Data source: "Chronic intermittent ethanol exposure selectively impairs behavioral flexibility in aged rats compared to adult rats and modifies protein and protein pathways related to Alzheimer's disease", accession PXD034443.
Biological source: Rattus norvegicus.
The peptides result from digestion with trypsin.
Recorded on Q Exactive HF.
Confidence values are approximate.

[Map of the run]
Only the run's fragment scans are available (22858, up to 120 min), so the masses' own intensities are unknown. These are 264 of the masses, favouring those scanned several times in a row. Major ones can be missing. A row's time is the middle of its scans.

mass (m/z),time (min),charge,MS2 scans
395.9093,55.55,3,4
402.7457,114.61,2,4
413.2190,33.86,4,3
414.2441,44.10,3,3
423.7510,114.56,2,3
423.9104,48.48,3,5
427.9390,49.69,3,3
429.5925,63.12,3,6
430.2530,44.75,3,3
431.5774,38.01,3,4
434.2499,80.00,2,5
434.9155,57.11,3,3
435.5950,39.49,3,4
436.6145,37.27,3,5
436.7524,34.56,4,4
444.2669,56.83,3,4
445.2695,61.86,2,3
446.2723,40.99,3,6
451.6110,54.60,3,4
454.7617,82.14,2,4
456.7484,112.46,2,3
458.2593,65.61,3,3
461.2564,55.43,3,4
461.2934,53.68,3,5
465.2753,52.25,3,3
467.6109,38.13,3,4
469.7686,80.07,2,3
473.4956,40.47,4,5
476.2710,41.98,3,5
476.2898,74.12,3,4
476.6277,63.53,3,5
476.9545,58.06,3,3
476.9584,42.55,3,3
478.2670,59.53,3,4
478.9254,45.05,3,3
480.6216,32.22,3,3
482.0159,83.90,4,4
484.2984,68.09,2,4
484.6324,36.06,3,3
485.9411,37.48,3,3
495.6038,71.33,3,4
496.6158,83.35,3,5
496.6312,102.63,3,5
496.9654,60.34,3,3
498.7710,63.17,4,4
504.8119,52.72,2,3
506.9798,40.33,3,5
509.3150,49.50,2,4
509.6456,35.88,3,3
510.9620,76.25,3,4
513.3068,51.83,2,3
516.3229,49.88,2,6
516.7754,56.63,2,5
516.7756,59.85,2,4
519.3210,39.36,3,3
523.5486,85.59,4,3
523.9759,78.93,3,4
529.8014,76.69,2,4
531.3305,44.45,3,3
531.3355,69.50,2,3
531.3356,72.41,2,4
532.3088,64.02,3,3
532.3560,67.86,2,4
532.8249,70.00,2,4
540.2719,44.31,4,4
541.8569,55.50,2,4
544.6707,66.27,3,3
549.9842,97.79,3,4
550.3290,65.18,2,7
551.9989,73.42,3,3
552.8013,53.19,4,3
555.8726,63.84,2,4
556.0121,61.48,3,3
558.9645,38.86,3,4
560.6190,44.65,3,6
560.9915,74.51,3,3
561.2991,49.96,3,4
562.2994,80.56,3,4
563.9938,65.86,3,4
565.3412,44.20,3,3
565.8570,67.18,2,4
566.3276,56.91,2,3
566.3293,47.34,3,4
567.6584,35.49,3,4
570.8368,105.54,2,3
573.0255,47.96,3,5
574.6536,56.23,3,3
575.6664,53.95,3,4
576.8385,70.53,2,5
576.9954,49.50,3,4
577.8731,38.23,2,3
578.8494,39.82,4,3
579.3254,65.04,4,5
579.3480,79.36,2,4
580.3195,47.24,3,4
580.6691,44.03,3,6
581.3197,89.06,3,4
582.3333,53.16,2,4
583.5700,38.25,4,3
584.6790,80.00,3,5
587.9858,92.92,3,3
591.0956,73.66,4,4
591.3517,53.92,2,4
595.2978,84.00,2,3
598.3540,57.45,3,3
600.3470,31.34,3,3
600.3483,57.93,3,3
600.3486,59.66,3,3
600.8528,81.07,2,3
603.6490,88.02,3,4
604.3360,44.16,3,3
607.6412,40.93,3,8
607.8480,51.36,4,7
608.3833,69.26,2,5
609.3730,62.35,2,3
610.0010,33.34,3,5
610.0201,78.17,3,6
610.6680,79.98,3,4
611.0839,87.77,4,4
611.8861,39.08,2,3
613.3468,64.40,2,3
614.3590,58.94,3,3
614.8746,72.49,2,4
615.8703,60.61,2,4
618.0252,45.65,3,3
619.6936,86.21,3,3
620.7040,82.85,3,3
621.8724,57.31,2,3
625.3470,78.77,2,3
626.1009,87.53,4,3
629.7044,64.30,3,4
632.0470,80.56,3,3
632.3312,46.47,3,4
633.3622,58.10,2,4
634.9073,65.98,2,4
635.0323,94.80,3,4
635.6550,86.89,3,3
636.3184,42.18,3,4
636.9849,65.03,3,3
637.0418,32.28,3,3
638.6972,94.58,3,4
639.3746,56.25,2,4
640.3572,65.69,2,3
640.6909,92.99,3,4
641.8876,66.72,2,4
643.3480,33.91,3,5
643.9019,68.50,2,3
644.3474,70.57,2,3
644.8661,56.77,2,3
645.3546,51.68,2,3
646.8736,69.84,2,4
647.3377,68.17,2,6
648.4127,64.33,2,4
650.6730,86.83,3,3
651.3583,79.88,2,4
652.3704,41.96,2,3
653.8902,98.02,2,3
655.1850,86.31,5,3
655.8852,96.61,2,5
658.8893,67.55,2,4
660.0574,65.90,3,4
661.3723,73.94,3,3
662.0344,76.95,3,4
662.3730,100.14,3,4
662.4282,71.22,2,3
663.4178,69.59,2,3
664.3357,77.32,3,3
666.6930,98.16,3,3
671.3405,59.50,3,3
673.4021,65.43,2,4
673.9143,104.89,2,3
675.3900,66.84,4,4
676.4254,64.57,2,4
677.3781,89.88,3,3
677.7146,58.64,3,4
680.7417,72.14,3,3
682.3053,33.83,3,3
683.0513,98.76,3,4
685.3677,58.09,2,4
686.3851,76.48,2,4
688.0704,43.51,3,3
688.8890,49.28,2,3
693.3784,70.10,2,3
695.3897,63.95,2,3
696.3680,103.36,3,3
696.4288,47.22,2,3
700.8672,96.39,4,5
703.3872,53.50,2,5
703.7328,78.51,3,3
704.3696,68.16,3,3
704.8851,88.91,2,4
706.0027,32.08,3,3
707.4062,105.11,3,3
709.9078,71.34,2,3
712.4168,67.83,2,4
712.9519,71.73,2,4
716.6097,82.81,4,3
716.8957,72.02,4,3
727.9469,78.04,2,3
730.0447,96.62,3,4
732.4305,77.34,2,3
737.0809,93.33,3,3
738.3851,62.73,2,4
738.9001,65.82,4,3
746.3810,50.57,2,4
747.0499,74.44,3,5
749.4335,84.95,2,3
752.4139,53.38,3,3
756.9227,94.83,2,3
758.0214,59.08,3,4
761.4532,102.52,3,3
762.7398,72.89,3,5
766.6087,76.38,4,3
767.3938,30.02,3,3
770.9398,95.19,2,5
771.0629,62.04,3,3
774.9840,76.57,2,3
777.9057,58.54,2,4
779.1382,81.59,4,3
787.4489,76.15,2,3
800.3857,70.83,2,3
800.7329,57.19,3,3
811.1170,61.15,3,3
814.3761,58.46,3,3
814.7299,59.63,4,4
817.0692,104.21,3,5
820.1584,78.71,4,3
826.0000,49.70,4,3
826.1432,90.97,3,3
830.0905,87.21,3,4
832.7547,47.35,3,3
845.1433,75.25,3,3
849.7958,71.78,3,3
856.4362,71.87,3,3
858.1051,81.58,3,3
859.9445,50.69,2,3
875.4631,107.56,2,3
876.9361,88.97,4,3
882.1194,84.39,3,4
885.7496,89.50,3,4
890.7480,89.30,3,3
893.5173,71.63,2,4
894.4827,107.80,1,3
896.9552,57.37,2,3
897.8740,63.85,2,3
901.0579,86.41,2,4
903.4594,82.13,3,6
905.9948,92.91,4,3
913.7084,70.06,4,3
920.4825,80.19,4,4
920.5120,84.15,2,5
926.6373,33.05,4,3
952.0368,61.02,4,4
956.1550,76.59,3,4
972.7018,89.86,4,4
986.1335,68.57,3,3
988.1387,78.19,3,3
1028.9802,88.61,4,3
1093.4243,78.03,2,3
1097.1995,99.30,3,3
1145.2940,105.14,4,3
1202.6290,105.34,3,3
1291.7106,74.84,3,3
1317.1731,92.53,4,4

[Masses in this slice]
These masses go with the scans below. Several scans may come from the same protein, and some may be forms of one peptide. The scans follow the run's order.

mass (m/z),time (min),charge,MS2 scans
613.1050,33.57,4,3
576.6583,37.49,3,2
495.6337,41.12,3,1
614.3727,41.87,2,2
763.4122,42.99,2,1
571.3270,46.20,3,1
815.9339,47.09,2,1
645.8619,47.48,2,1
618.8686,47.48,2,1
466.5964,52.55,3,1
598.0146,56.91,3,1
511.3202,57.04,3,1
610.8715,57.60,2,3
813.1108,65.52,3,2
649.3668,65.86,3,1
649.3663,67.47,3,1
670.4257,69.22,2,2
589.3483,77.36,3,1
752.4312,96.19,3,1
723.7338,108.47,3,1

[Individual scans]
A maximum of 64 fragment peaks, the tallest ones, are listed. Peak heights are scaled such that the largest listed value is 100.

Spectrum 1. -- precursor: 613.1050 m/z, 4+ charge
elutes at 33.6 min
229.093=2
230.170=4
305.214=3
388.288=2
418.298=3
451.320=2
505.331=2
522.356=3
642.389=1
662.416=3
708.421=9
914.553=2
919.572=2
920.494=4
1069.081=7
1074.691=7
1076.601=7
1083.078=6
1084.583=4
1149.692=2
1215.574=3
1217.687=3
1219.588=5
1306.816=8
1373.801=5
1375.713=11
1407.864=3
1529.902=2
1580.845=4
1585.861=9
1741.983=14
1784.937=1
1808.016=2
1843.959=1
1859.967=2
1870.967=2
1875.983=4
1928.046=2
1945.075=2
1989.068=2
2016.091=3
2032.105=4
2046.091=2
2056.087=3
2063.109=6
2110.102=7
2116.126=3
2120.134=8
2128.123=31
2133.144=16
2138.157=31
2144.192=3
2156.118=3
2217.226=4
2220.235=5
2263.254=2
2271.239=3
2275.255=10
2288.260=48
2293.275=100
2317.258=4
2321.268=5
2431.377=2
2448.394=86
Assigned peaks: 451.32 [y1 +K(+304.21)] | 522.36 [y2 +A] | 708.42 [y4 +GE] | 920.49 [y6 +PN(+0.98)] | 1076.60 [y7 +R] | 1375.71 [y10 +PSD] | 1808.02 [y11 +K(+304.21)] | 1945.08 [y12 +H] | 2032.11 [y13 +S] | 418.30 [b1 +(+304.21)-L] | 505.33 [b2 +S] | 642.39 [b3 +H] | 1074.69 [b4 +K(+304.21)] | 1373.80 [b7 +PSD] | 1529.90 [b8 +R] | 1741.98 [b10 +PN(+0.98)] | 1928.05 [b12 +GE] | 305.21 [intact tag]
Leading candidate: (+304.21)-LSHK(+304.21)PSDRPN(+0.98)GEAK(+304.21)
Match probability: 90%
From: Metabotropic glutamate receptor 7 (Grm7, P35400)

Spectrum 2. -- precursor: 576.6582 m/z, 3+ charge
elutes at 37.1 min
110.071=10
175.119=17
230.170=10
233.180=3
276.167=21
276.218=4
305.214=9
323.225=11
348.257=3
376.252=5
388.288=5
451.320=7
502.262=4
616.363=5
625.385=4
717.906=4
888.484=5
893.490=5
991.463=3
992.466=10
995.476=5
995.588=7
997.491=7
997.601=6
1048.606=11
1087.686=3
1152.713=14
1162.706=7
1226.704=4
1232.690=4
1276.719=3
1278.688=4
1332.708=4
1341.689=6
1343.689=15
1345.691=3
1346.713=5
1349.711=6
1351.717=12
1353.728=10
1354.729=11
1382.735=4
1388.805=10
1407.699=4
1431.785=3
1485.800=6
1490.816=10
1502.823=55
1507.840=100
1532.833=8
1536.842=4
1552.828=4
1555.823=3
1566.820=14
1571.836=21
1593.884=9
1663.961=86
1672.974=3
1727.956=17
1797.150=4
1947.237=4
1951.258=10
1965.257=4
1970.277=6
Assigned peaks: 175.12 [y1 +R] | 276.17 [y2 +T] | 502.26 [y4 +PE] | 1048.61 [y6 +K(+304.21)N] | 1276.72 [y8 +LD] | 1226.70 [b5] | 616.36 [b3-CH4SO] | 1162.71 [b5-CH4SO] | 1388.81 [b7-CH4SO] | 1727.96 [parent] | 305.21 [intact tag]
Leading candidate: (+304.21)-M(+15.99)LDK(+304.21)NPETR
Match probability: 90%
From: Calcium/calmodulin-dependent protein kinase kinase 1 (Camkk1, P97756)

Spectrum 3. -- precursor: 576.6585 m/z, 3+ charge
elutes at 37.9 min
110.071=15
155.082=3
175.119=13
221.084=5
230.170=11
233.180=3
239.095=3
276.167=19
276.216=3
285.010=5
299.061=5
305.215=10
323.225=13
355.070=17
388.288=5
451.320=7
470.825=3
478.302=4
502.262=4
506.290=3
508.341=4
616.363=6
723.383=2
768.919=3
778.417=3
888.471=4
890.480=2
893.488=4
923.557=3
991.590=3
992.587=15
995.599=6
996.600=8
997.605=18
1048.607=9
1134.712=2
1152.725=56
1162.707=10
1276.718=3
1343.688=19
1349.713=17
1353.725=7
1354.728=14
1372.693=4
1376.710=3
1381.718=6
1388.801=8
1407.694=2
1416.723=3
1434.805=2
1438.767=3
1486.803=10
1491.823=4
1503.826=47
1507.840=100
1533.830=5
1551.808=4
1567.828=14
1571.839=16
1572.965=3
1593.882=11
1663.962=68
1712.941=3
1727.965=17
Same precursor as scan 2. The peaks in common include scan 2's y1, y2, y4, y6 and y8.
Assigned peaks: 175.12 [y1 +R] | 276.17 [y2 +T] | 502.26 [y4 +PE] | 1048.61 [y6 +K(+304.21)N] | 1276.72 [y8 +LD] | 616.36 [b3-CH4SO] | 1162.71 [b5-CH4SO] | 1388.80 [b7-CH4SO] | 768.92 [b8-NH3^2] | 1727.97 [parent] | 305.22 [intact tag]
Leading candidate: (+304.21)-M(+15.99)LDK(+304.21)NPETR
Match probability: 90%
From: Calcium/calmodulin-dependent protein kinase kinase 1 (Camkk1, P97756)

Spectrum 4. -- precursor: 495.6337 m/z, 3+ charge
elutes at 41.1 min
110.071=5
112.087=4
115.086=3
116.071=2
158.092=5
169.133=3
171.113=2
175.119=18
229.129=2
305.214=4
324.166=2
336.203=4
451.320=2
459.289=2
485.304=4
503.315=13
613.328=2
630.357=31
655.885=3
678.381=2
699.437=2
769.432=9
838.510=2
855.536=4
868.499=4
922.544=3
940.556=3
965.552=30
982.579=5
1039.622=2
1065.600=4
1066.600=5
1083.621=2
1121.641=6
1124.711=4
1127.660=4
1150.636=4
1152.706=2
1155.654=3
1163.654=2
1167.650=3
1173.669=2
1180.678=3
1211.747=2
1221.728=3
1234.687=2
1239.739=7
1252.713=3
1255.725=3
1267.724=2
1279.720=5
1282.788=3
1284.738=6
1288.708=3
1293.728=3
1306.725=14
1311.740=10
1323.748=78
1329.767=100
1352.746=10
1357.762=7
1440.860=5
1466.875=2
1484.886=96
Assigned peaks: 175.12 [y1 +R] | 630.36 [y6] | 982.58 [y9 +PVR] | 1083.62 [y10 +T] | 503.32 [b2 +(+304.21)-PT] | 699.44 [b4 +PV] | 855.54 [b5 +R] | 1039.62 [b7 +PS] | 1152.71 [b8 +L] | 1239.74 [b9 +S] | 655.89 [b10^2 +A] | 158.09 [y1-NH3] | 229.13 [y2-NH3] | 613.33 [y6-NH3] | 769.43 [y7-NH3] | 868.50 [y8-NH3] | 965.55 [y9-NH3] | 1066.60 [y10-NH3] | 485.30 [b2-H2O] | 838.51 [b5-NH3] | 1221.73 [b9-H2O] | 1124.71 [a8] | 1211.75 [a9] | 1484.89 [parent] | 112.09 [R-NH3 immonium] | 305.21 [intact tag]
Leading candidate: (+304.21)-PTPVRPSLSAR
Match probability: 99%
From: Calcium/calmodulin-dependent protein kinase kinase 1 (Camkk1, P97756)

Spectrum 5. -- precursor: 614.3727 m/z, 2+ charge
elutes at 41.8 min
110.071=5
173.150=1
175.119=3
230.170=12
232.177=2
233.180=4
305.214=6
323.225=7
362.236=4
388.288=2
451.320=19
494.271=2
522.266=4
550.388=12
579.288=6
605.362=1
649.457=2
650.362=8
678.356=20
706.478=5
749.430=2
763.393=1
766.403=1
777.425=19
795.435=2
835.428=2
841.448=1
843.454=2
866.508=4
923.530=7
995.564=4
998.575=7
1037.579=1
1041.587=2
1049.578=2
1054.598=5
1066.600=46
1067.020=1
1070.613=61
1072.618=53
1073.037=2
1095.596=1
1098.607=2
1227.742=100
Assigned peaks: 451.32 [y1 +K(+304.21)] | 550.39 [y2 +V] | 649.46 [y3 +V] | 579.29 [b5] | 678.36 [b6 +V] | 777.43 [b7 +V] | 650.36 [a6] | 749.43 [a7] | 605.36 [parent-H2O^2] | 1227.74 [parent] | 110.07 [H immonium] | 305.21 [intact tag]
Leading candidate: LDHVNVVK(+304.21)
Match probability: 25%
From: Calcium/calmodulin-dependent protein kinase kinase 1 (Camkk1, P97756), if the peptide is right

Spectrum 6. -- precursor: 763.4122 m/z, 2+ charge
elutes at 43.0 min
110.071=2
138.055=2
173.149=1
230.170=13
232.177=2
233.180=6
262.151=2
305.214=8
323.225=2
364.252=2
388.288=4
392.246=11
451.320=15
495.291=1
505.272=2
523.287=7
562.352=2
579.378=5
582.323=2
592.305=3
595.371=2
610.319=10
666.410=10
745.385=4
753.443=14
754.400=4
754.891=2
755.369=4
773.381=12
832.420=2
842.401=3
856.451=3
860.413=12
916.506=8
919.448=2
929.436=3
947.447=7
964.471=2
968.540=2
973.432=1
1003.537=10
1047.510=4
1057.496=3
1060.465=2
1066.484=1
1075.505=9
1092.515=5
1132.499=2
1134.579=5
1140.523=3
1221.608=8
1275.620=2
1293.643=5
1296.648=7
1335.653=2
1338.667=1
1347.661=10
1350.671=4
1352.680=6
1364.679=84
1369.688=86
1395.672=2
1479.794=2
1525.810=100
Assigned peaks: 451.32 [y1 +K(+304.21)] | 579.38 [y2 +Q] | 666.41 [y3 +S] | 753.44 [y4 +S] | 916.51 [y5 +Y] | 1003.54 [y6 +S] | 1134.58 [y7 +M] | 392.25 [b1 +(+304.21)-S] | 523.29 [b2 +M] | 610.32 [b3 +S] | 773.38 [b4 +Y] | 860.41 [b5 +S] | 947.45 [b6 +S] | 1075.51 [b7 +Q] | 562.35 [y2-NH3] | 505.27 [b2-H2O] | 592.31 [b3-H2O] | 755.37 [b4-H2O] | 842.40 [b5-H2O] | 929.44 [b6-H2O] | 1057.50 [b7-H2O] | 364.25 [a1] | 495.29 [a2] | 582.32 [a3] | 745.39 [a4] | 832.42 [a5] | 919.45 [a6] | 1047.51 [a7] | 754.40 [parent-H2O^2] | 1525.81 [parent] | 305.21 [intact tag]
Leading candidate: (+304.21)-SMSYSSQK(+304.21)
Match probability: 99%
From: Palmitoyltransferase ZDHHC5 (Zdhhc5, Q2THW7)

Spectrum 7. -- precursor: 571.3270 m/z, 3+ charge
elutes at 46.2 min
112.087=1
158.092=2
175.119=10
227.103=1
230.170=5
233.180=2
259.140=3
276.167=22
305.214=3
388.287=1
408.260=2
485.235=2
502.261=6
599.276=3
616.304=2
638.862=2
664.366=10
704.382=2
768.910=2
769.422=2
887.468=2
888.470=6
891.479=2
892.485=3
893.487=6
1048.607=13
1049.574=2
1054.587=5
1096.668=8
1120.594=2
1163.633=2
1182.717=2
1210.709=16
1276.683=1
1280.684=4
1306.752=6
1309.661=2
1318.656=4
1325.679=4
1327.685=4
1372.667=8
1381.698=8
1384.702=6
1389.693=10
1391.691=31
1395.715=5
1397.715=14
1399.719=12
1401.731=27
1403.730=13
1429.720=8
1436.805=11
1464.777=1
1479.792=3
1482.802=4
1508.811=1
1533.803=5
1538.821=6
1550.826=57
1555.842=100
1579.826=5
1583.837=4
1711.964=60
Against scan 2, this peptide measures about 15.99 Da lighter. Shared peaks include scan 2's y1, y2, y4 and y6. Shifted by that mass: scan 2's b5 to 1210.71.
Assigned peaks: 175.12 [y1 +R] | 276.17 [y2 +T] | 502.26 [y4 +PE] | 616.30 [y5 +N] | 1048.61 [y6 +K(+304.21)] | 1163.63 [y7 +D] | 638.86 [y8^2 +L] | 664.37 [b3 +(+304.21)-MLD] | 1096.67 [b4 +K(+304.21)] | 1210.71 [b5 +N] | 1436.81 [b7 +PE] | 158.09 [y1-NH3] | 259.14 [y2-NH3] | 485.24 [y4-NH3] | 599.28 [y5-NH3] | 408.26 [a1] | 1182.72 [a5] | 1711.96 [parent] | 112.09 [R-NH3 immonium] | 305.21 [intact tag]
Leading candidate: (+304.21)-MLDK(+304.21)NPETR
Match probability: 99%
From: Calcium/calmodulin-dependent protein kinase kinase 1 (Camkk1, P97756)

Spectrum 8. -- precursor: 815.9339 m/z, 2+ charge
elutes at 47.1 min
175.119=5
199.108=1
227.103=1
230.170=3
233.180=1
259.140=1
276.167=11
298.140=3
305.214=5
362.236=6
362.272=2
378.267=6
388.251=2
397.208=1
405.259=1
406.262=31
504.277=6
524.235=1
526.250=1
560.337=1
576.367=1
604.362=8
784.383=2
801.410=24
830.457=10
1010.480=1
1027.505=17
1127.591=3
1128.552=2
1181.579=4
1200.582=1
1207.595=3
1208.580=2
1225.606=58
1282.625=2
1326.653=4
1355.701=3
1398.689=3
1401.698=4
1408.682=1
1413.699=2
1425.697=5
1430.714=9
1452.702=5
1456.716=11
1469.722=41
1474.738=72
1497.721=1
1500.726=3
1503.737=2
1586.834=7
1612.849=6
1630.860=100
Assigned peaks: 175.12 [y1 +R] | 276.17 [y2 +T] | 504.28 [y4 +VE] | 801.41 [y7 +PAE] | 1027.51 [y9 +PE] | 1128.55 [y10 +T] | 1225.61 [y11 +P] | 406.26 [b1 +(+304.21)-T] | 604.36 [b3 +PT] | 830.46 [b5 +PE] | 1127.59 [b8 +PAE] | 1355.70 [b10 +VE] | 259.14 [y2-NH3] | 784.38 [y7-NH3] | 1010.48 [y9-NH3] | 1207.60 [y11-H2O] | 1208.58 [y11-NH3] | 378.27 [a1] | 576.37 [a3] | 1630.86 [parent] | 298.14 [internal-EPA] | 397.21 [internal-PAEV] | 524.24 [internal-PEPAE] | 526.25 [internal-PAEVE] | 305.21 [intact tag]
Leading candidate: (+304.21)-TPTPEPAEVETR
Match probability: 99%
From: Nuclear receptor-binding protein (Nrbp1, A0A8I6GAD6)

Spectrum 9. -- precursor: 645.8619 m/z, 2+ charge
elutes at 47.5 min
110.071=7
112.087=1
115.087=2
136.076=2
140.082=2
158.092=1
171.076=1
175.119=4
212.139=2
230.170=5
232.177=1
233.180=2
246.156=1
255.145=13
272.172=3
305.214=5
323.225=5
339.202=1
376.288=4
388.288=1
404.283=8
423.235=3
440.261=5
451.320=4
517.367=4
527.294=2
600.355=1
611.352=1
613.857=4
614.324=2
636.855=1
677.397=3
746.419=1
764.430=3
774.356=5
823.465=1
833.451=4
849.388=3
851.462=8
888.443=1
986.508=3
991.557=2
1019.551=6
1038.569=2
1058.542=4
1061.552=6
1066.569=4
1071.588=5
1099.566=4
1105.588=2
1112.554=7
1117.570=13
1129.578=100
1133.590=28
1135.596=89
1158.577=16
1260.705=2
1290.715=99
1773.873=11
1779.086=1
Assigned peaks: 175.12 [y1 +R] | 272.17 [y2 +P] | 440.26 [y4 +PA] | 527.29 [y5 +S] | 614.32 [y6 +S] | 774.36 [y7 +C(+57.02)] | 404.28 [b1 +(+304.21)-V] | 517.37 [b2 +L] | 677.40 [b3 +C(+57.02)] | 764.43 [b4 +S] | 851.46 [b5 +S] | 1019.55 [b7 +PA] | 158.09 [y1-NH3] | 255.15 [y2-NH3] | 423.24 [y4-NH3] | 746.42 [b4-H2O] | 833.45 [b5-H2O] | 376.29 [a1] | 823.47 [a5] | 991.56 [a7] | 636.86 [parent-H2O^2] | 1290.72 [parent] | 112.09 [R-NH3 immonium] | 305.21 [intact tag]
Leading candidate: (+304.21)-VLC(+57.02)SSPAPR
Match probability: 90%
From: Palmitoyltransferase ZDHHC5 (Zdhhc5, Q2THW7)

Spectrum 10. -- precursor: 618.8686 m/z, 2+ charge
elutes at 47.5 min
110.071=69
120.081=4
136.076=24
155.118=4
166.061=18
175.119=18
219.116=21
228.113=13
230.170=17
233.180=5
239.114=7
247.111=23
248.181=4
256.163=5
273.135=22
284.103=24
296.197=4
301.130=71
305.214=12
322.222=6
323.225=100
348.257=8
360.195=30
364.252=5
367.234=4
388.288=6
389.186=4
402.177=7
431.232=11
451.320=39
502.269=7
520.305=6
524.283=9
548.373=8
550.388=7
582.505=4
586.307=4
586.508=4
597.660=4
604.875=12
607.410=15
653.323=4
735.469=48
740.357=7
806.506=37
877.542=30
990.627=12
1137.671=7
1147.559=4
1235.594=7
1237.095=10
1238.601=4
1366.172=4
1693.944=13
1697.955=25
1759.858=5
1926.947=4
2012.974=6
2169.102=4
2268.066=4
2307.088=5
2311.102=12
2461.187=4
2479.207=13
Assigned peaks: 451.32 [y1 +K(+304.21)] | 550.39 [y2 +V] | 607.41 [y3 +G] | 735.47 [y5 +AG] | 806.51 [y6 +A] | 877.54 [y7 +A] | 990.63 [y8 +L] | 247.11 [b2 +M(+15.99)V] | 360.20 [b3 +L] | 431.23 [b4 +A] | 502.27 [b5 +A] | 296.20 [b3-CH4SO] | 367.23 [b4-CH4SO] | 219.12 [a2] | 305.21 [intact tag]
Leading candidate: M(+15.99)VLAAAGGVK(+304.21)
Match probability: 99%
From: Cytochrome b-c1 complex subunit 1, mitochondrial (Uqcrc1, Q68FY0)

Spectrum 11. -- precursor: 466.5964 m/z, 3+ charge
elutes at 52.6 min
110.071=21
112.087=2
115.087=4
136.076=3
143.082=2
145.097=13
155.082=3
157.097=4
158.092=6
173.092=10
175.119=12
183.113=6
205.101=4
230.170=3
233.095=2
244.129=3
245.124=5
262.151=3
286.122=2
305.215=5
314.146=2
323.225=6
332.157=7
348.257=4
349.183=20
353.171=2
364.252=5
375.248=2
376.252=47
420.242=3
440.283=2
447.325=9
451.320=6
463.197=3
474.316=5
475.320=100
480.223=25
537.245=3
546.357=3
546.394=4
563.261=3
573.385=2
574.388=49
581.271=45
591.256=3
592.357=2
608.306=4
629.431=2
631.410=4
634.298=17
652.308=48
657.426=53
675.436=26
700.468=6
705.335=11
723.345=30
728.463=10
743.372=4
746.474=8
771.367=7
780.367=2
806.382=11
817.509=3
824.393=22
Assigned peaks: 175.12 [y1 +R] | 262.15 [y2 +S] | 349.18 [y3 +S] | 480.22 [y4 +M] | 581.27 [y5 +T] | 652.31 [y6 +A] | 723.35 [y7 +A] | 824.39 [y8 +T] | 376.25 [b1 +(+304.21)-A] | 475.32 [b2 +V] | 574.39 [b3 +V] | 675.44 [b4 +T] | 746.47 [b5 +A] | 817.51 [b6 +A] | 158.09 [y1-NH3] | 245.12 [y2-NH3] | 332.16 [y3-NH3] | 463.20 [y4-NH3] | 563.26 [y5-H2O] | 634.30 [y6-H2O] | 705.34 [y7-H2O] | 353.17 [y7-H2O^2] | 806.38 [y8-H2O] | 657.43 [b4-H2O] | 728.46 [b5-H2O] | 348.26 [a1] | 447.33 [a2] | 546.39 [a3] | 115.09 [internal-AA-CO] | 143.08 [internal-AA] | 145.10 [internal-TA-CO] | 155.08 [internal-TA-H2O] | 173.09 [internal-TA] | 205.10 [internal-TM-CO] | 233.10 [internal-TM] | 244.13 [internal-TAA] | 112.09 [R-NH3 immonium] | 305.22 [intact tag]
Leading candidate: (+304.21)-AVVTAATMSSR
Match probability: 99%
From: Metabotropic glutamate receptor 7 (Grm7, P35400)

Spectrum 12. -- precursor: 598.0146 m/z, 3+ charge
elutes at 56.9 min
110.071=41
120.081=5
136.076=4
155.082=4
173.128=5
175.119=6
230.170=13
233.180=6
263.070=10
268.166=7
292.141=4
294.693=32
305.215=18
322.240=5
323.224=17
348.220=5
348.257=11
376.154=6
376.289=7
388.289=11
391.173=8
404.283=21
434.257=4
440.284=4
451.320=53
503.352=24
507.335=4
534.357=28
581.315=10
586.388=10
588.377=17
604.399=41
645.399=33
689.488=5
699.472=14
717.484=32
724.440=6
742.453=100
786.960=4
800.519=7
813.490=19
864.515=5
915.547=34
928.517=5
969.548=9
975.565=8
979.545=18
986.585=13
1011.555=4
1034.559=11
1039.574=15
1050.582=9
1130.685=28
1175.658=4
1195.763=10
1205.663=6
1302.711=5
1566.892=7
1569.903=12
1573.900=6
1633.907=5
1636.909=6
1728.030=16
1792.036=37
Assigned peaks: 451.32 [y1 +K(+304.21)] | 588.38 [y2 +H] | 294.69 [y2^2] | 645.40 [y3 +G] | 742.45 [y4 +P] | 813.49 [y5 +A] | 928.52 [y6 +D] | 404.28 [b1 +(+304.21)-V] | 503.35 [b2 +V] | 604.40 [b3 +T] | 717.48 [b4 +L] | 864.52 [b5 +M(+15.99)] | 979.55 [b6 +D] | 1050.58 [b7 +A] | 724.44 [y4-H2O] | 1011.56 [y7-CH4SO] | 586.39 [b3-H2O] | 699.47 [b4-H2O] | 800.52 [b5-CH4SO] | 915.55 [b6-CH4SO] | 986.59 [b7-CH4SO] | 376.29 [a1] | 689.49 [a4] | 1792.04 [parent] | 155.08 [internal-PG] | 263.07 [internal-M(+15.99)D] | 292.14 [internal-PGH] | 376.15 [internal-LM(+15.99)D] | 110.07 [H immonium] | 305.22 [intact tag]
Leading candidate: (+304.21)-VVTLM(+15.99)DAPGHK(+304.21)
Match probability: 99%
From: HBS1-like protein (Hbs1l, Q6AXM7)

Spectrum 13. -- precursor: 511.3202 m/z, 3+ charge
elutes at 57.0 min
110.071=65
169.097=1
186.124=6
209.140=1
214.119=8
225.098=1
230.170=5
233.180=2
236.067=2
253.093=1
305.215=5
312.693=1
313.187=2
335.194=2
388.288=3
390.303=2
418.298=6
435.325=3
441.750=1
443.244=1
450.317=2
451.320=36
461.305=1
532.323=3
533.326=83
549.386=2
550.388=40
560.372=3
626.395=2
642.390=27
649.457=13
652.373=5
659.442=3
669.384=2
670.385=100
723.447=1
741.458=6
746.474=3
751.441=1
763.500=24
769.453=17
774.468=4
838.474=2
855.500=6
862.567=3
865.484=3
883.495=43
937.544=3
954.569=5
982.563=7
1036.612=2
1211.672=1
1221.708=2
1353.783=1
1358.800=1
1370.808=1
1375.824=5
Assigned peaks: 451.32 [y1 +K(+304.21)] | 550.39 [y2 +V] | 649.46 [y3 +V] | 763.50 [y4 +N] | 862.57 [y5 +V] | 418.30 [b1 +(+304.21)-L] | 533.33 [b2 +D] | 670.39 [b3 +H] | 769.45 [b4 +V] | 883.50 [b5 +N] | 982.56 [b6 +V] | 746.47 [y4-NH3] | 652.37 [b3-H2O] | 751.44 [b4-H2O] | 865.48 [b5-H2O] | 390.30 [a1] | 642.39 [a3] | 741.46 [a4] | 855.50 [a5] | 954.57 [a6] | 186.12 [internal-VN-CO] | 214.12 [internal-VN] | 225.10 [internal-DH-CO] | 253.09 [internal-DH] | 313.19 [internal-VNV] | 110.07 [H immonium] | 305.22 [intact tag]
Leading candidate: (+304.21)-LDHVNVVK(+304.21)
Match probability: 99%
From: Calcium/calmodulin-dependent protein kinase kinase 1 (Camkk1, P97756)

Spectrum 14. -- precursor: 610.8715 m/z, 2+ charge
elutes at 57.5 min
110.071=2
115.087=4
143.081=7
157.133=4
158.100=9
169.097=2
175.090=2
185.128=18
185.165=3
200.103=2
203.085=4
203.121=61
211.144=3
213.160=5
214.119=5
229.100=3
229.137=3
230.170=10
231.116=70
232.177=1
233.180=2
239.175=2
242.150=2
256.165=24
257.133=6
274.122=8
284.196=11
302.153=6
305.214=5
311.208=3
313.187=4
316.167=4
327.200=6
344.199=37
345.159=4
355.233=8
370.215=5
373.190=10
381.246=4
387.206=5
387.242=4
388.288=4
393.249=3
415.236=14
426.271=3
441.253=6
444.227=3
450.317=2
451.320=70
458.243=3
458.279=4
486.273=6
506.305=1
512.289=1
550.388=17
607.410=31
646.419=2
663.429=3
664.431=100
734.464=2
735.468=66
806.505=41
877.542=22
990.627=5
Relative to scan 10, the neutral mass is about 15.99 Da lighter. The peaks in common include that scan's y1, y2, y3, y5, y6, y7 and y8. Moved by the same mass: that scan's b2 to 231.12, b3 to 344.20, b4 to 415.24, b5 to 486.27.
Assigned peaks: 451.32 [y1 +K(+304.21)] | 550.39 [y2 +V] | 607.41 [y3 +G] | 664.43 [y4 +G] | 735.47 [y5 +A] | 806.51 [y6 +A] | 877.54 [y7 +A] | 990.63 [y8 +L] | 231.12 [b2 +MV] | 344.20 [b3 +L] | 415.24 [b4 +A] | 486.27 [b5 +A] | 646.42 [y4-H2O] | 203.12 [a2] | 387.24 [a4] | 458.28 [a5] | 115.09 [internal-AA-CO] | 143.08 [internal-AA] | 157.13 [internal-LA-CO] | 185.13 [internal-LA] | 185.17 [internal-VL-CO] | 200.10 [internal-AAG] | 213.16 [internal-VL] | 214.12 [internal-AAA] | 256.17 [internal-LAA] | 284.20 [internal-VLA] | 327.20 [internal-LAAA] | 355.23 [internal-VLAA] | 305.21 [intact tag]
Leading candidate: MVLAAAGGVK(+304.21)
Match probability: 99%
From: Cytochrome b-c1 complex subunit 1, mitochondrial (Uqcrc1, Q68FY0)

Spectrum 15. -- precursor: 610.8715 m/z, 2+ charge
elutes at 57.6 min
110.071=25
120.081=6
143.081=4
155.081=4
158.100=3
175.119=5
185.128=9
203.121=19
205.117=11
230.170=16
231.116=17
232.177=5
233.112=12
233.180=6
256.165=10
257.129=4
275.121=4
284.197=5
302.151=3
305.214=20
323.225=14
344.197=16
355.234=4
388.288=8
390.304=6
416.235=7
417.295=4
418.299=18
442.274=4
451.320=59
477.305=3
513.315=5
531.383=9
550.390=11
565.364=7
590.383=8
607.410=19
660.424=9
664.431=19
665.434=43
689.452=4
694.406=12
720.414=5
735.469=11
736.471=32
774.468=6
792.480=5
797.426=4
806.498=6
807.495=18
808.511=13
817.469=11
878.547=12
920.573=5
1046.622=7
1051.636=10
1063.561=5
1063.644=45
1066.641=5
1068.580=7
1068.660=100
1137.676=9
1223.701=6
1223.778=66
Same precursor as scan 14 and at about the same time. The peaks in common include that scan's b2, b3, y1, y2, y3, y4, y5 and y6.
Assigned peaks: 451.32 [y1 +K(+304.21)] | 550.39 [y2 +V] | 607.41 [y3 +G] | 664.43 [y4 +G] | 735.47 [y5 +A] | 806.50 [y6 +A] | 231.12 [b2 +MV] | 344.20 [b3 +L] | 590.38 [y3-NH3] | 203.12 [a2] | 256.17 [internal-LAA] | 284.20 [internal-VLA] | 355.23 [internal-VLAA] | 305.21 [intact tag]
Leading candidate: MVLAAAGGVK(+304.21)
Match probability: 99%
From: Cytochrome b-c1 complex subunit 1, mitochondrial (Uqcrc1, Q68FY0)

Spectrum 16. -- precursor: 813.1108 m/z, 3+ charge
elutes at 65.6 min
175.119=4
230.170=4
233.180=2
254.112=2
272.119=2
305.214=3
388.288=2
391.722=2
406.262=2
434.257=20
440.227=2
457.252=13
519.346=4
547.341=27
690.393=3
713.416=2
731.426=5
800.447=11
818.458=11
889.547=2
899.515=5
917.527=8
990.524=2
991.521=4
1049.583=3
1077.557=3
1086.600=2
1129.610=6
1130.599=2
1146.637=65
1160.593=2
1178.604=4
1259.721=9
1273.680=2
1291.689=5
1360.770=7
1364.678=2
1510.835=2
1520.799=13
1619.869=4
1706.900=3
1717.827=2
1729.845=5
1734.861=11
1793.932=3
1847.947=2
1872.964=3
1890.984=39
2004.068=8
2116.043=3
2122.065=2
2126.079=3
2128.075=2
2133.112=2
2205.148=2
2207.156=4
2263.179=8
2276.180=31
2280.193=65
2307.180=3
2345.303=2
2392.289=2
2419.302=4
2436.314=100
Assigned peaks: 175.12 [y1 +R] | 457.25 [y4 +PGQ] | 889.55 [y5 +K(+304.21)] | 1049.58 [y6 +C(+57.02)] | 1146.64 [y7 +P] | 1259.72 [y8 +L] | 1360.77 [y9 +T] | 1520.80 [y10 +C(+57.02)] | 1619.87 [y11 +V] | 1706.90 [y12 +S] | 1793.93 [y13 +S] | 1890.98 [y14 +P] | 2004.07 [y15 +I] | 434.26 [b1 +(+304.21)-E] | 547.34 [b2 +I] | 731.43 [b4 +PS] | 818.46 [b5 +S] | 917.53 [b6 +V] | 1077.56 [b7 +C(+57.02)] | 1178.60 [b8 +T] | 1291.69 [b9 +L] | 440.23 [y4-NH3] | 1129.61 [y7-NH3] | 1872.96 [y14-H2O] | 713.42 [b4-H2O] | 800.45 [b5-H2O] | 899.52 [b6-H2O] | 1160.59 [b8-H2O] | 1273.68 [b9-H2O] | 406.26 [a1] | 519.35 [a2] | 690.39 [internal-PC(+57.02)K(+304.21)] | 305.21 [intact tag]
Leading candidate: (+304.21)-EIPSSVC(+57.02)TLPC(+57.02)K(+304.21)PGQR
Match probability: 99%
From: Metabotropic glutamate receptor 7 (Grm7, P35400)

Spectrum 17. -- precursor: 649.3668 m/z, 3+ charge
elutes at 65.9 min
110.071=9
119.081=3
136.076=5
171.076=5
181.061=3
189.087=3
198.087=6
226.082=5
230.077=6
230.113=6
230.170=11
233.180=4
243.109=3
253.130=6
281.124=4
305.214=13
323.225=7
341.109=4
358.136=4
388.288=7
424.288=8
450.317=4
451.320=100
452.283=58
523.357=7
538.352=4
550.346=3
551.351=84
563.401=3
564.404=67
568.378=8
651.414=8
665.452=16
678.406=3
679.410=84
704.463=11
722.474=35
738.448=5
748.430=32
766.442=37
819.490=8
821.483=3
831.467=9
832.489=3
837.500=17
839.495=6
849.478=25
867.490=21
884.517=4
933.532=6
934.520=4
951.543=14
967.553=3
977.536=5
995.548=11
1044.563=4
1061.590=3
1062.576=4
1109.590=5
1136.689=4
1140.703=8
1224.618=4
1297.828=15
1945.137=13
Assigned peaks: 451.32 [y1 +K(+304.21)] | 564.40 [y2 +L] | 665.45 [y3 +T] | 722.47 [y4 +G] | 837.50 [y5 +N(+0.98)] | 951.54 [y6 +N] | 452.28 [b1 +(+304.21)-F] | 551.35 [b2 +V] | 679.41 [b3 +Q] | 766.44 [b4 +S] | 867.49 [b5 +T] | 995.55 [b6 +Q] | 1109.59 [b7 +N] | 1224.62 [b8 +N(+0.98)] | 704.46 [y4-H2O] | 819.49 [y5-H2O] | 933.53 [y6-H2O] | 934.52 [y6-NH3] | 1061.59 [y7-H2O] | 1062.58 [y7-NH3] | 748.43 [b4-H2O] | 849.48 [b5-H2O] | 977.54 [b6-H2O] | 424.29 [a1] | 523.36 [a2] | 651.41 [a3] | 738.45 [a4] | 839.50 [a5] | 967.55 [a6] | 171.08 [internal-ST-H2O] | 189.09 [internal-ST] | 230.08 [internal-NN(+0.98)] | 230.11 [internal-TQ] | 243.11 [internal-QN] | 358.14 [internal-QNN(+0.98)] | 305.21 [intact tag]
Leading candidate: (+304.21)-FVQSTQNN(+0.98)GTLK(+304.21)
Match probability: 99%
From: Dedicator of cytokinesis 10 (Dock10, A0ABK0KZN9)

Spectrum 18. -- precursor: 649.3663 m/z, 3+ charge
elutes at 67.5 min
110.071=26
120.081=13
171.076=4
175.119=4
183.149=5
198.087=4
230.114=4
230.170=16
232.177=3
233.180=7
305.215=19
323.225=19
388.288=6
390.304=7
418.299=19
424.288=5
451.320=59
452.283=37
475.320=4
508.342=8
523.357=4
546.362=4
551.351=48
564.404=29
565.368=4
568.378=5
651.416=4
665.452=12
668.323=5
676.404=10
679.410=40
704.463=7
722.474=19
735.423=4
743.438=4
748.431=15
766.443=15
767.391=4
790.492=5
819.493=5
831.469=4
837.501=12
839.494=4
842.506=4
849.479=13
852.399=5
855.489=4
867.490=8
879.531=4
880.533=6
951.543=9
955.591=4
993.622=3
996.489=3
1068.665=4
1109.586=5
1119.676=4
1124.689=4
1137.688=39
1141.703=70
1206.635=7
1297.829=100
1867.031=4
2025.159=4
Same precursor as scan 17, but 2 min later. Shared peaks include scan 17's b5, b7, y1, y2, y3, y4, y5 and y6.
Assigned peaks: 451.32 [y1 +K(+304.21)] | 564.40 [y2 +L] | 665.45 [y3 +T] | 722.47 [y4 +G] | 837.50 [y5 +N(+0.98)] | 951.54 [y6 +N] | 452.28 [b1 +(+304.21)-F] | 551.35 [b2 +V] | 679.41 [b3 +Q] | 766.44 [b4 +S] | 867.49 [b5 +T] | 1109.59 [b7 +QN] | 704.46 [y4-H2O] | 819.49 [y5-H2O] | 748.43 [b4-H2O] | 849.48 [b5-H2O] | 424.29 [a1] | 523.36 [a2] | 651.42 [a3] | 839.49 [a5] | 230.11 [internal-TQ] | 120.08 [F immonium] | 305.22 [intact tag]
Leading candidate: (+304.21)-FVQSTQNN(+0.98)GTLK(+304.21)
Match probability: 90%
From: Dedicator of cytokinesis 10 (Dock10, A0ABK0KZN9)

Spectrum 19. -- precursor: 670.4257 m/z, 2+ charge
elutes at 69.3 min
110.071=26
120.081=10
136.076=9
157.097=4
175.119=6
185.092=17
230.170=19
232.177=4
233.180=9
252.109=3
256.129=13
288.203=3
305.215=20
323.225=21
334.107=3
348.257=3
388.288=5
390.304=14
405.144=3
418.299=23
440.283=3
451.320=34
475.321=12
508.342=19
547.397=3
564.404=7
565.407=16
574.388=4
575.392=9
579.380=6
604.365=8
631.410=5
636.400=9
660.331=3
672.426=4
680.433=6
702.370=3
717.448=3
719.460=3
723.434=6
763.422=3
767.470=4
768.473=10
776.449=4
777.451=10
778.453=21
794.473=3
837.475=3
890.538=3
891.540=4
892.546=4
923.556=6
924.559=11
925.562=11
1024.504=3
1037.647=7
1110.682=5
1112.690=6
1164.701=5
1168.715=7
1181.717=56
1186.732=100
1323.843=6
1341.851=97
Assigned peaks: 451.32 [y1 +K(+304.21)] | 564.40 [y2 +I] | 418.30 [b1 +(+304.21)-I] | 475.32 [b2 +G] | 574.39 [b3 +V] | 776.45 [b5 +SD] | 390.30 [a1] | 305.22 [intact tag]
Leading candidate: (+304.21)-IGVSDIK(+304.21)
Match probability: 90%
From: Calcium/calmodulin-dependent protein kinase kinase 1 (Camkk1, P97756)

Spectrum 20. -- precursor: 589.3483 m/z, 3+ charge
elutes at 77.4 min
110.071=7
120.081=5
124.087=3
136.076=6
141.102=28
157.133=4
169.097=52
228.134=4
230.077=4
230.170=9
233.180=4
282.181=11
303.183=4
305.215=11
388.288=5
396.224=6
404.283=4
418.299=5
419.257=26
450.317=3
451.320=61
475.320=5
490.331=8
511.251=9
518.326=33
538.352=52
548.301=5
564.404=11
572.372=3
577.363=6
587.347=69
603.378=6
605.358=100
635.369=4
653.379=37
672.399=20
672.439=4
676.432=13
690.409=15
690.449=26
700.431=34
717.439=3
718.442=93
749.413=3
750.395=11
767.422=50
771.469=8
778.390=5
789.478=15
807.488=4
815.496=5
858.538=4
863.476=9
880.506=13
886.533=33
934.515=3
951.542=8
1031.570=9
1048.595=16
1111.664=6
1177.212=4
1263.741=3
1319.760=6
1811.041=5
Assigned peaks: 451.32 [y1 +K(+304.21)] | 538.35 [y2 +S] | 653.38 [y3 +D] | 767.42 [y4 +N] | 880.51 [y5 +L] | 951.54 [y6 +A] | 1048.60 [y7 +P] | 419.26 [b1 +(+304.21)-N] | 518.33 [b2 +V] | 605.36 [b3 +S] | 718.44 [b4 +I] | 815.50 [b5 +P] | 886.53 [b6 +A] | 635.37 [y3-H2O] | 749.41 [y4-H2O] | 750.40 [y4-NH3] | 863.48 [y5-NH3] | 934.52 [y6-NH3] | 1031.57 [y7-NH3] | 587.35 [b3-H2O] | 700.43 [b4-H2O] | 490.33 [a2] | 577.36 [a3] | 690.45 [a4] | 858.54 [a6] | 141.10 [internal-PA-CO] | 169.10 [internal-PA] | 228.13 [internal-LN] | 230.08 [internal-ND] | 282.18 [internal-IPA] | 396.22 [internal-PALN] | 511.25 [internal-PALND] | 305.22 [intact tag]
Leading candidate: (+304.21)-NVSIPALNDSK(+304.21)
Match probability: 99%
From: Gamma-aminobutyric acid type B receptor subunit 2 (Gabbr2, O88871)

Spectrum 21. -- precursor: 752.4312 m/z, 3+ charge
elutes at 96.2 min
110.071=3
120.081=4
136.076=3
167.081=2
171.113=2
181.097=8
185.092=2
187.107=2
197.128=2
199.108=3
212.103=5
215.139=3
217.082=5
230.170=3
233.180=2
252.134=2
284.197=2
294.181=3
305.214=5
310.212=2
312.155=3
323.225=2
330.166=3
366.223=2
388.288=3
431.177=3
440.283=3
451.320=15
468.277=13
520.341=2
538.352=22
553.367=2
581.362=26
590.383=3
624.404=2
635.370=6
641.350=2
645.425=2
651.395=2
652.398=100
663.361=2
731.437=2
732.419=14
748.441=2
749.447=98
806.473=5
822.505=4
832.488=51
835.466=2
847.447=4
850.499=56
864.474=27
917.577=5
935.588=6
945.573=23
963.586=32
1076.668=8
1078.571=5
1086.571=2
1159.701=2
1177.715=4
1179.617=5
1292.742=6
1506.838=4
Assigned peaks: 451.32 [y1 +K(+304.21)] | 538.35 [y2 +S] | 864.47 [y5 +DPN] | 1078.57 [y7 +DV] | 1179.62 [y8 +T] | 468.28 [b1 +(+304.21)-Y] | 581.36 [b2 +I] | 652.40 [b3 +A] | 749.45 [b4 +P] | 850.50 [b5 +T] | 963.59 [b6 +I] | 1076.67 [b7 +L] | 1177.72 [b8 +T] | 1292.74 [b9 +D] | 1506.84 [b11 +VD] | 520.34 [y2-H2O] | 635.37 [y3-NH3] | 732.42 [y4-NH3] | 366.22 [y4-H2O^2] | 847.45 [y5-NH3] | 731.44 [b4-H2O] | 832.49 [b5-H2O] | 945.57 [b6-H2O] | 1159.70 [b8-H2O] | 440.28 [a1] | 553.37 [a2] | 624.40 [a3] | 822.51 [a5] | 935.59 [a6] | 171.11 [internal-PT-CO] | 181.10 [internal-PT-H2O] | 197.13 [internal-TI-H2O] | 199.11 [internal-PT] | 212.10 [internal-PN] | 215.14 [internal-TI] | 217.08 [internal-TD] | 312.16 [internal-VDP] | 330.17 [internal-LTD] | 431.18 [internal-TDVD] | 641.35 [internal-PTILTD] | 136.08 [Y immonium] | 305.21 [intact tag]
Leading candidate: (+304.21)-YIAPTILTDVDPNSK(+304.21)
Match probability: 99%
From: Aldehyde dehydrogenase family 3 member A2 (Aldh3a2, P30839)

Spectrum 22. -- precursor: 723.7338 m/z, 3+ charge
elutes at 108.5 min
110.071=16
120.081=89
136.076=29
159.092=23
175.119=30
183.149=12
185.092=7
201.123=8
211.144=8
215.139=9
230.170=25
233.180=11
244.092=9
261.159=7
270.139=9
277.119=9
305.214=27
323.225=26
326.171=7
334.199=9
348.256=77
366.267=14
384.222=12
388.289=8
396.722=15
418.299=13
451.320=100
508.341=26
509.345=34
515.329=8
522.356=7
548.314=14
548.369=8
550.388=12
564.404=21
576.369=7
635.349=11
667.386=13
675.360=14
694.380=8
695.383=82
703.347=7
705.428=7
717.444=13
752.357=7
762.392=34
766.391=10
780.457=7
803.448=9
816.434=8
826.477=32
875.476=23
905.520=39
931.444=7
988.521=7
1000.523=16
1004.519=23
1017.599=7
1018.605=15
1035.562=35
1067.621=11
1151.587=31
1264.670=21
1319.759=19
Assigned peaks: 175.12 [y1 +R] | 515.33 [y4 +IIN] | 675.36 [y5 +C(+57.02)] | 762.39 [y6 +S] | 875.48 [y7 +L] | 1004.52 [y8 +E] | 1151.59 [y9 +F] | 1264.67 [y10 +L] | 548.31 [b2 +(+304.21)-GW] | 695.38 [b3 +F] | 905.52 [b5 +PI] | 1018.61 [b6 +L] | 667.39 [a3] | 120.08 [F immonium] | 159.09 [W immonium] | 305.21 [intact tag]
Leading candidate: (+304.21)-GWFPILFELSC(+57.02)IINR
Match probability: 99%
From: Brefeldin A-inhibited guanine nucleotide-exchange protein 2 (Arfgef2, Q7TSU1)

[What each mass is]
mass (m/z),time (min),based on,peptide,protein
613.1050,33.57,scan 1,(+304.21)-LSHK(+304.21)PSDRPN(+0.98)GEAK(+304.21),Grm7
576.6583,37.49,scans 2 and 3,(+304.21)-M(+15.99)LDK(+304.21)NPETR,Camkk1
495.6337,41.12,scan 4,(+304.21)-PTPVRPSLSAR,Camkk1
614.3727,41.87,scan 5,LDHVNVVK(+304.21) (only a guess),"Camkk1, if the peptide is right"
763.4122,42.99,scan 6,(+304.21)-SMSYSSQK(+304.21),Zdhhc5
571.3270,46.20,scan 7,(+304.21)-MLDK(+304.21)NPETR,Camkk1
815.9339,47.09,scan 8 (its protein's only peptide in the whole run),(+304.21)-TPTPEPAEVETR,Nrbp1 (rests on one peptide)
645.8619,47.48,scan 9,(+304.21)-VLC(+57.02)SSPAPR,Zdhhc5
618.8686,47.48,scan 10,M(+15.99)VLAAAGGVK(+304.21),Uqcrc1
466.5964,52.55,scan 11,(+304.21)-AVVTAATMSSR,Grm7
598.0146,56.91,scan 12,(+304.21)-VVTLM(+15.99)DAPGHK(+304.21),Hbs1l
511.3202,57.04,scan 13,(+304.21)-LDHVNVVK(+304.21),Camkk1
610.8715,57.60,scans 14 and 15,MVLAAAGGVK(+304.21),Uqcrc1
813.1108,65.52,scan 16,(+304.21)-EIPSSVC(+57.02)TLPC(+57.02)K(+304.21)PGQR,Grm7
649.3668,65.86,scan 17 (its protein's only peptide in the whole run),(+304.21)-FVQSTQNN(+0.98)GTLK(+304.21),Dock10 (rests on one peptide)
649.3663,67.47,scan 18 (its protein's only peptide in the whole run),(+304.21)-FVQSTQNN(+0.98)GTLK(+304.21),Dock10 (rests on one peptide)
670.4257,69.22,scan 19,(+304.21)-IGVSDIK(+304.21),Camkk1
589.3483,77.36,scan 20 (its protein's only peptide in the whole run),(+304.21)-NVSIPALNDSK(+304.21),Gabbr2 (rests on one peptide)
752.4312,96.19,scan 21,(+304.21)-YIAPTILTDVDPNSK(+304.21),Aldh3a2
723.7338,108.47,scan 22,(+304.21)-GWFPILFELSC(+57.02)IINR,Arfgef2

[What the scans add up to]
- Scans 1, 11 and 16: 3 peptides of Metabotropic glutamate receptor 7 (Grm7, P35400). These scans cover residues 517-532 and 865-889 of its 915 residues.
- Scans 2, 3, 4, 7, 13 and 19: 4 peptides of Calcium/calmodulin-dependent protein kinase kinase 1 (Camkk1, P97756). These scans cover residues 61-71, 206-213 and 389-404 of its 505 residues. Scan 5 may belong here too.
- Scans 6 and 9: 2 peptides of Palmitoyltransferase ZDHHC5 (Zdhhc5, Q2THW7). These scans cover residues 243-251 and 634-641 of its 715 residues.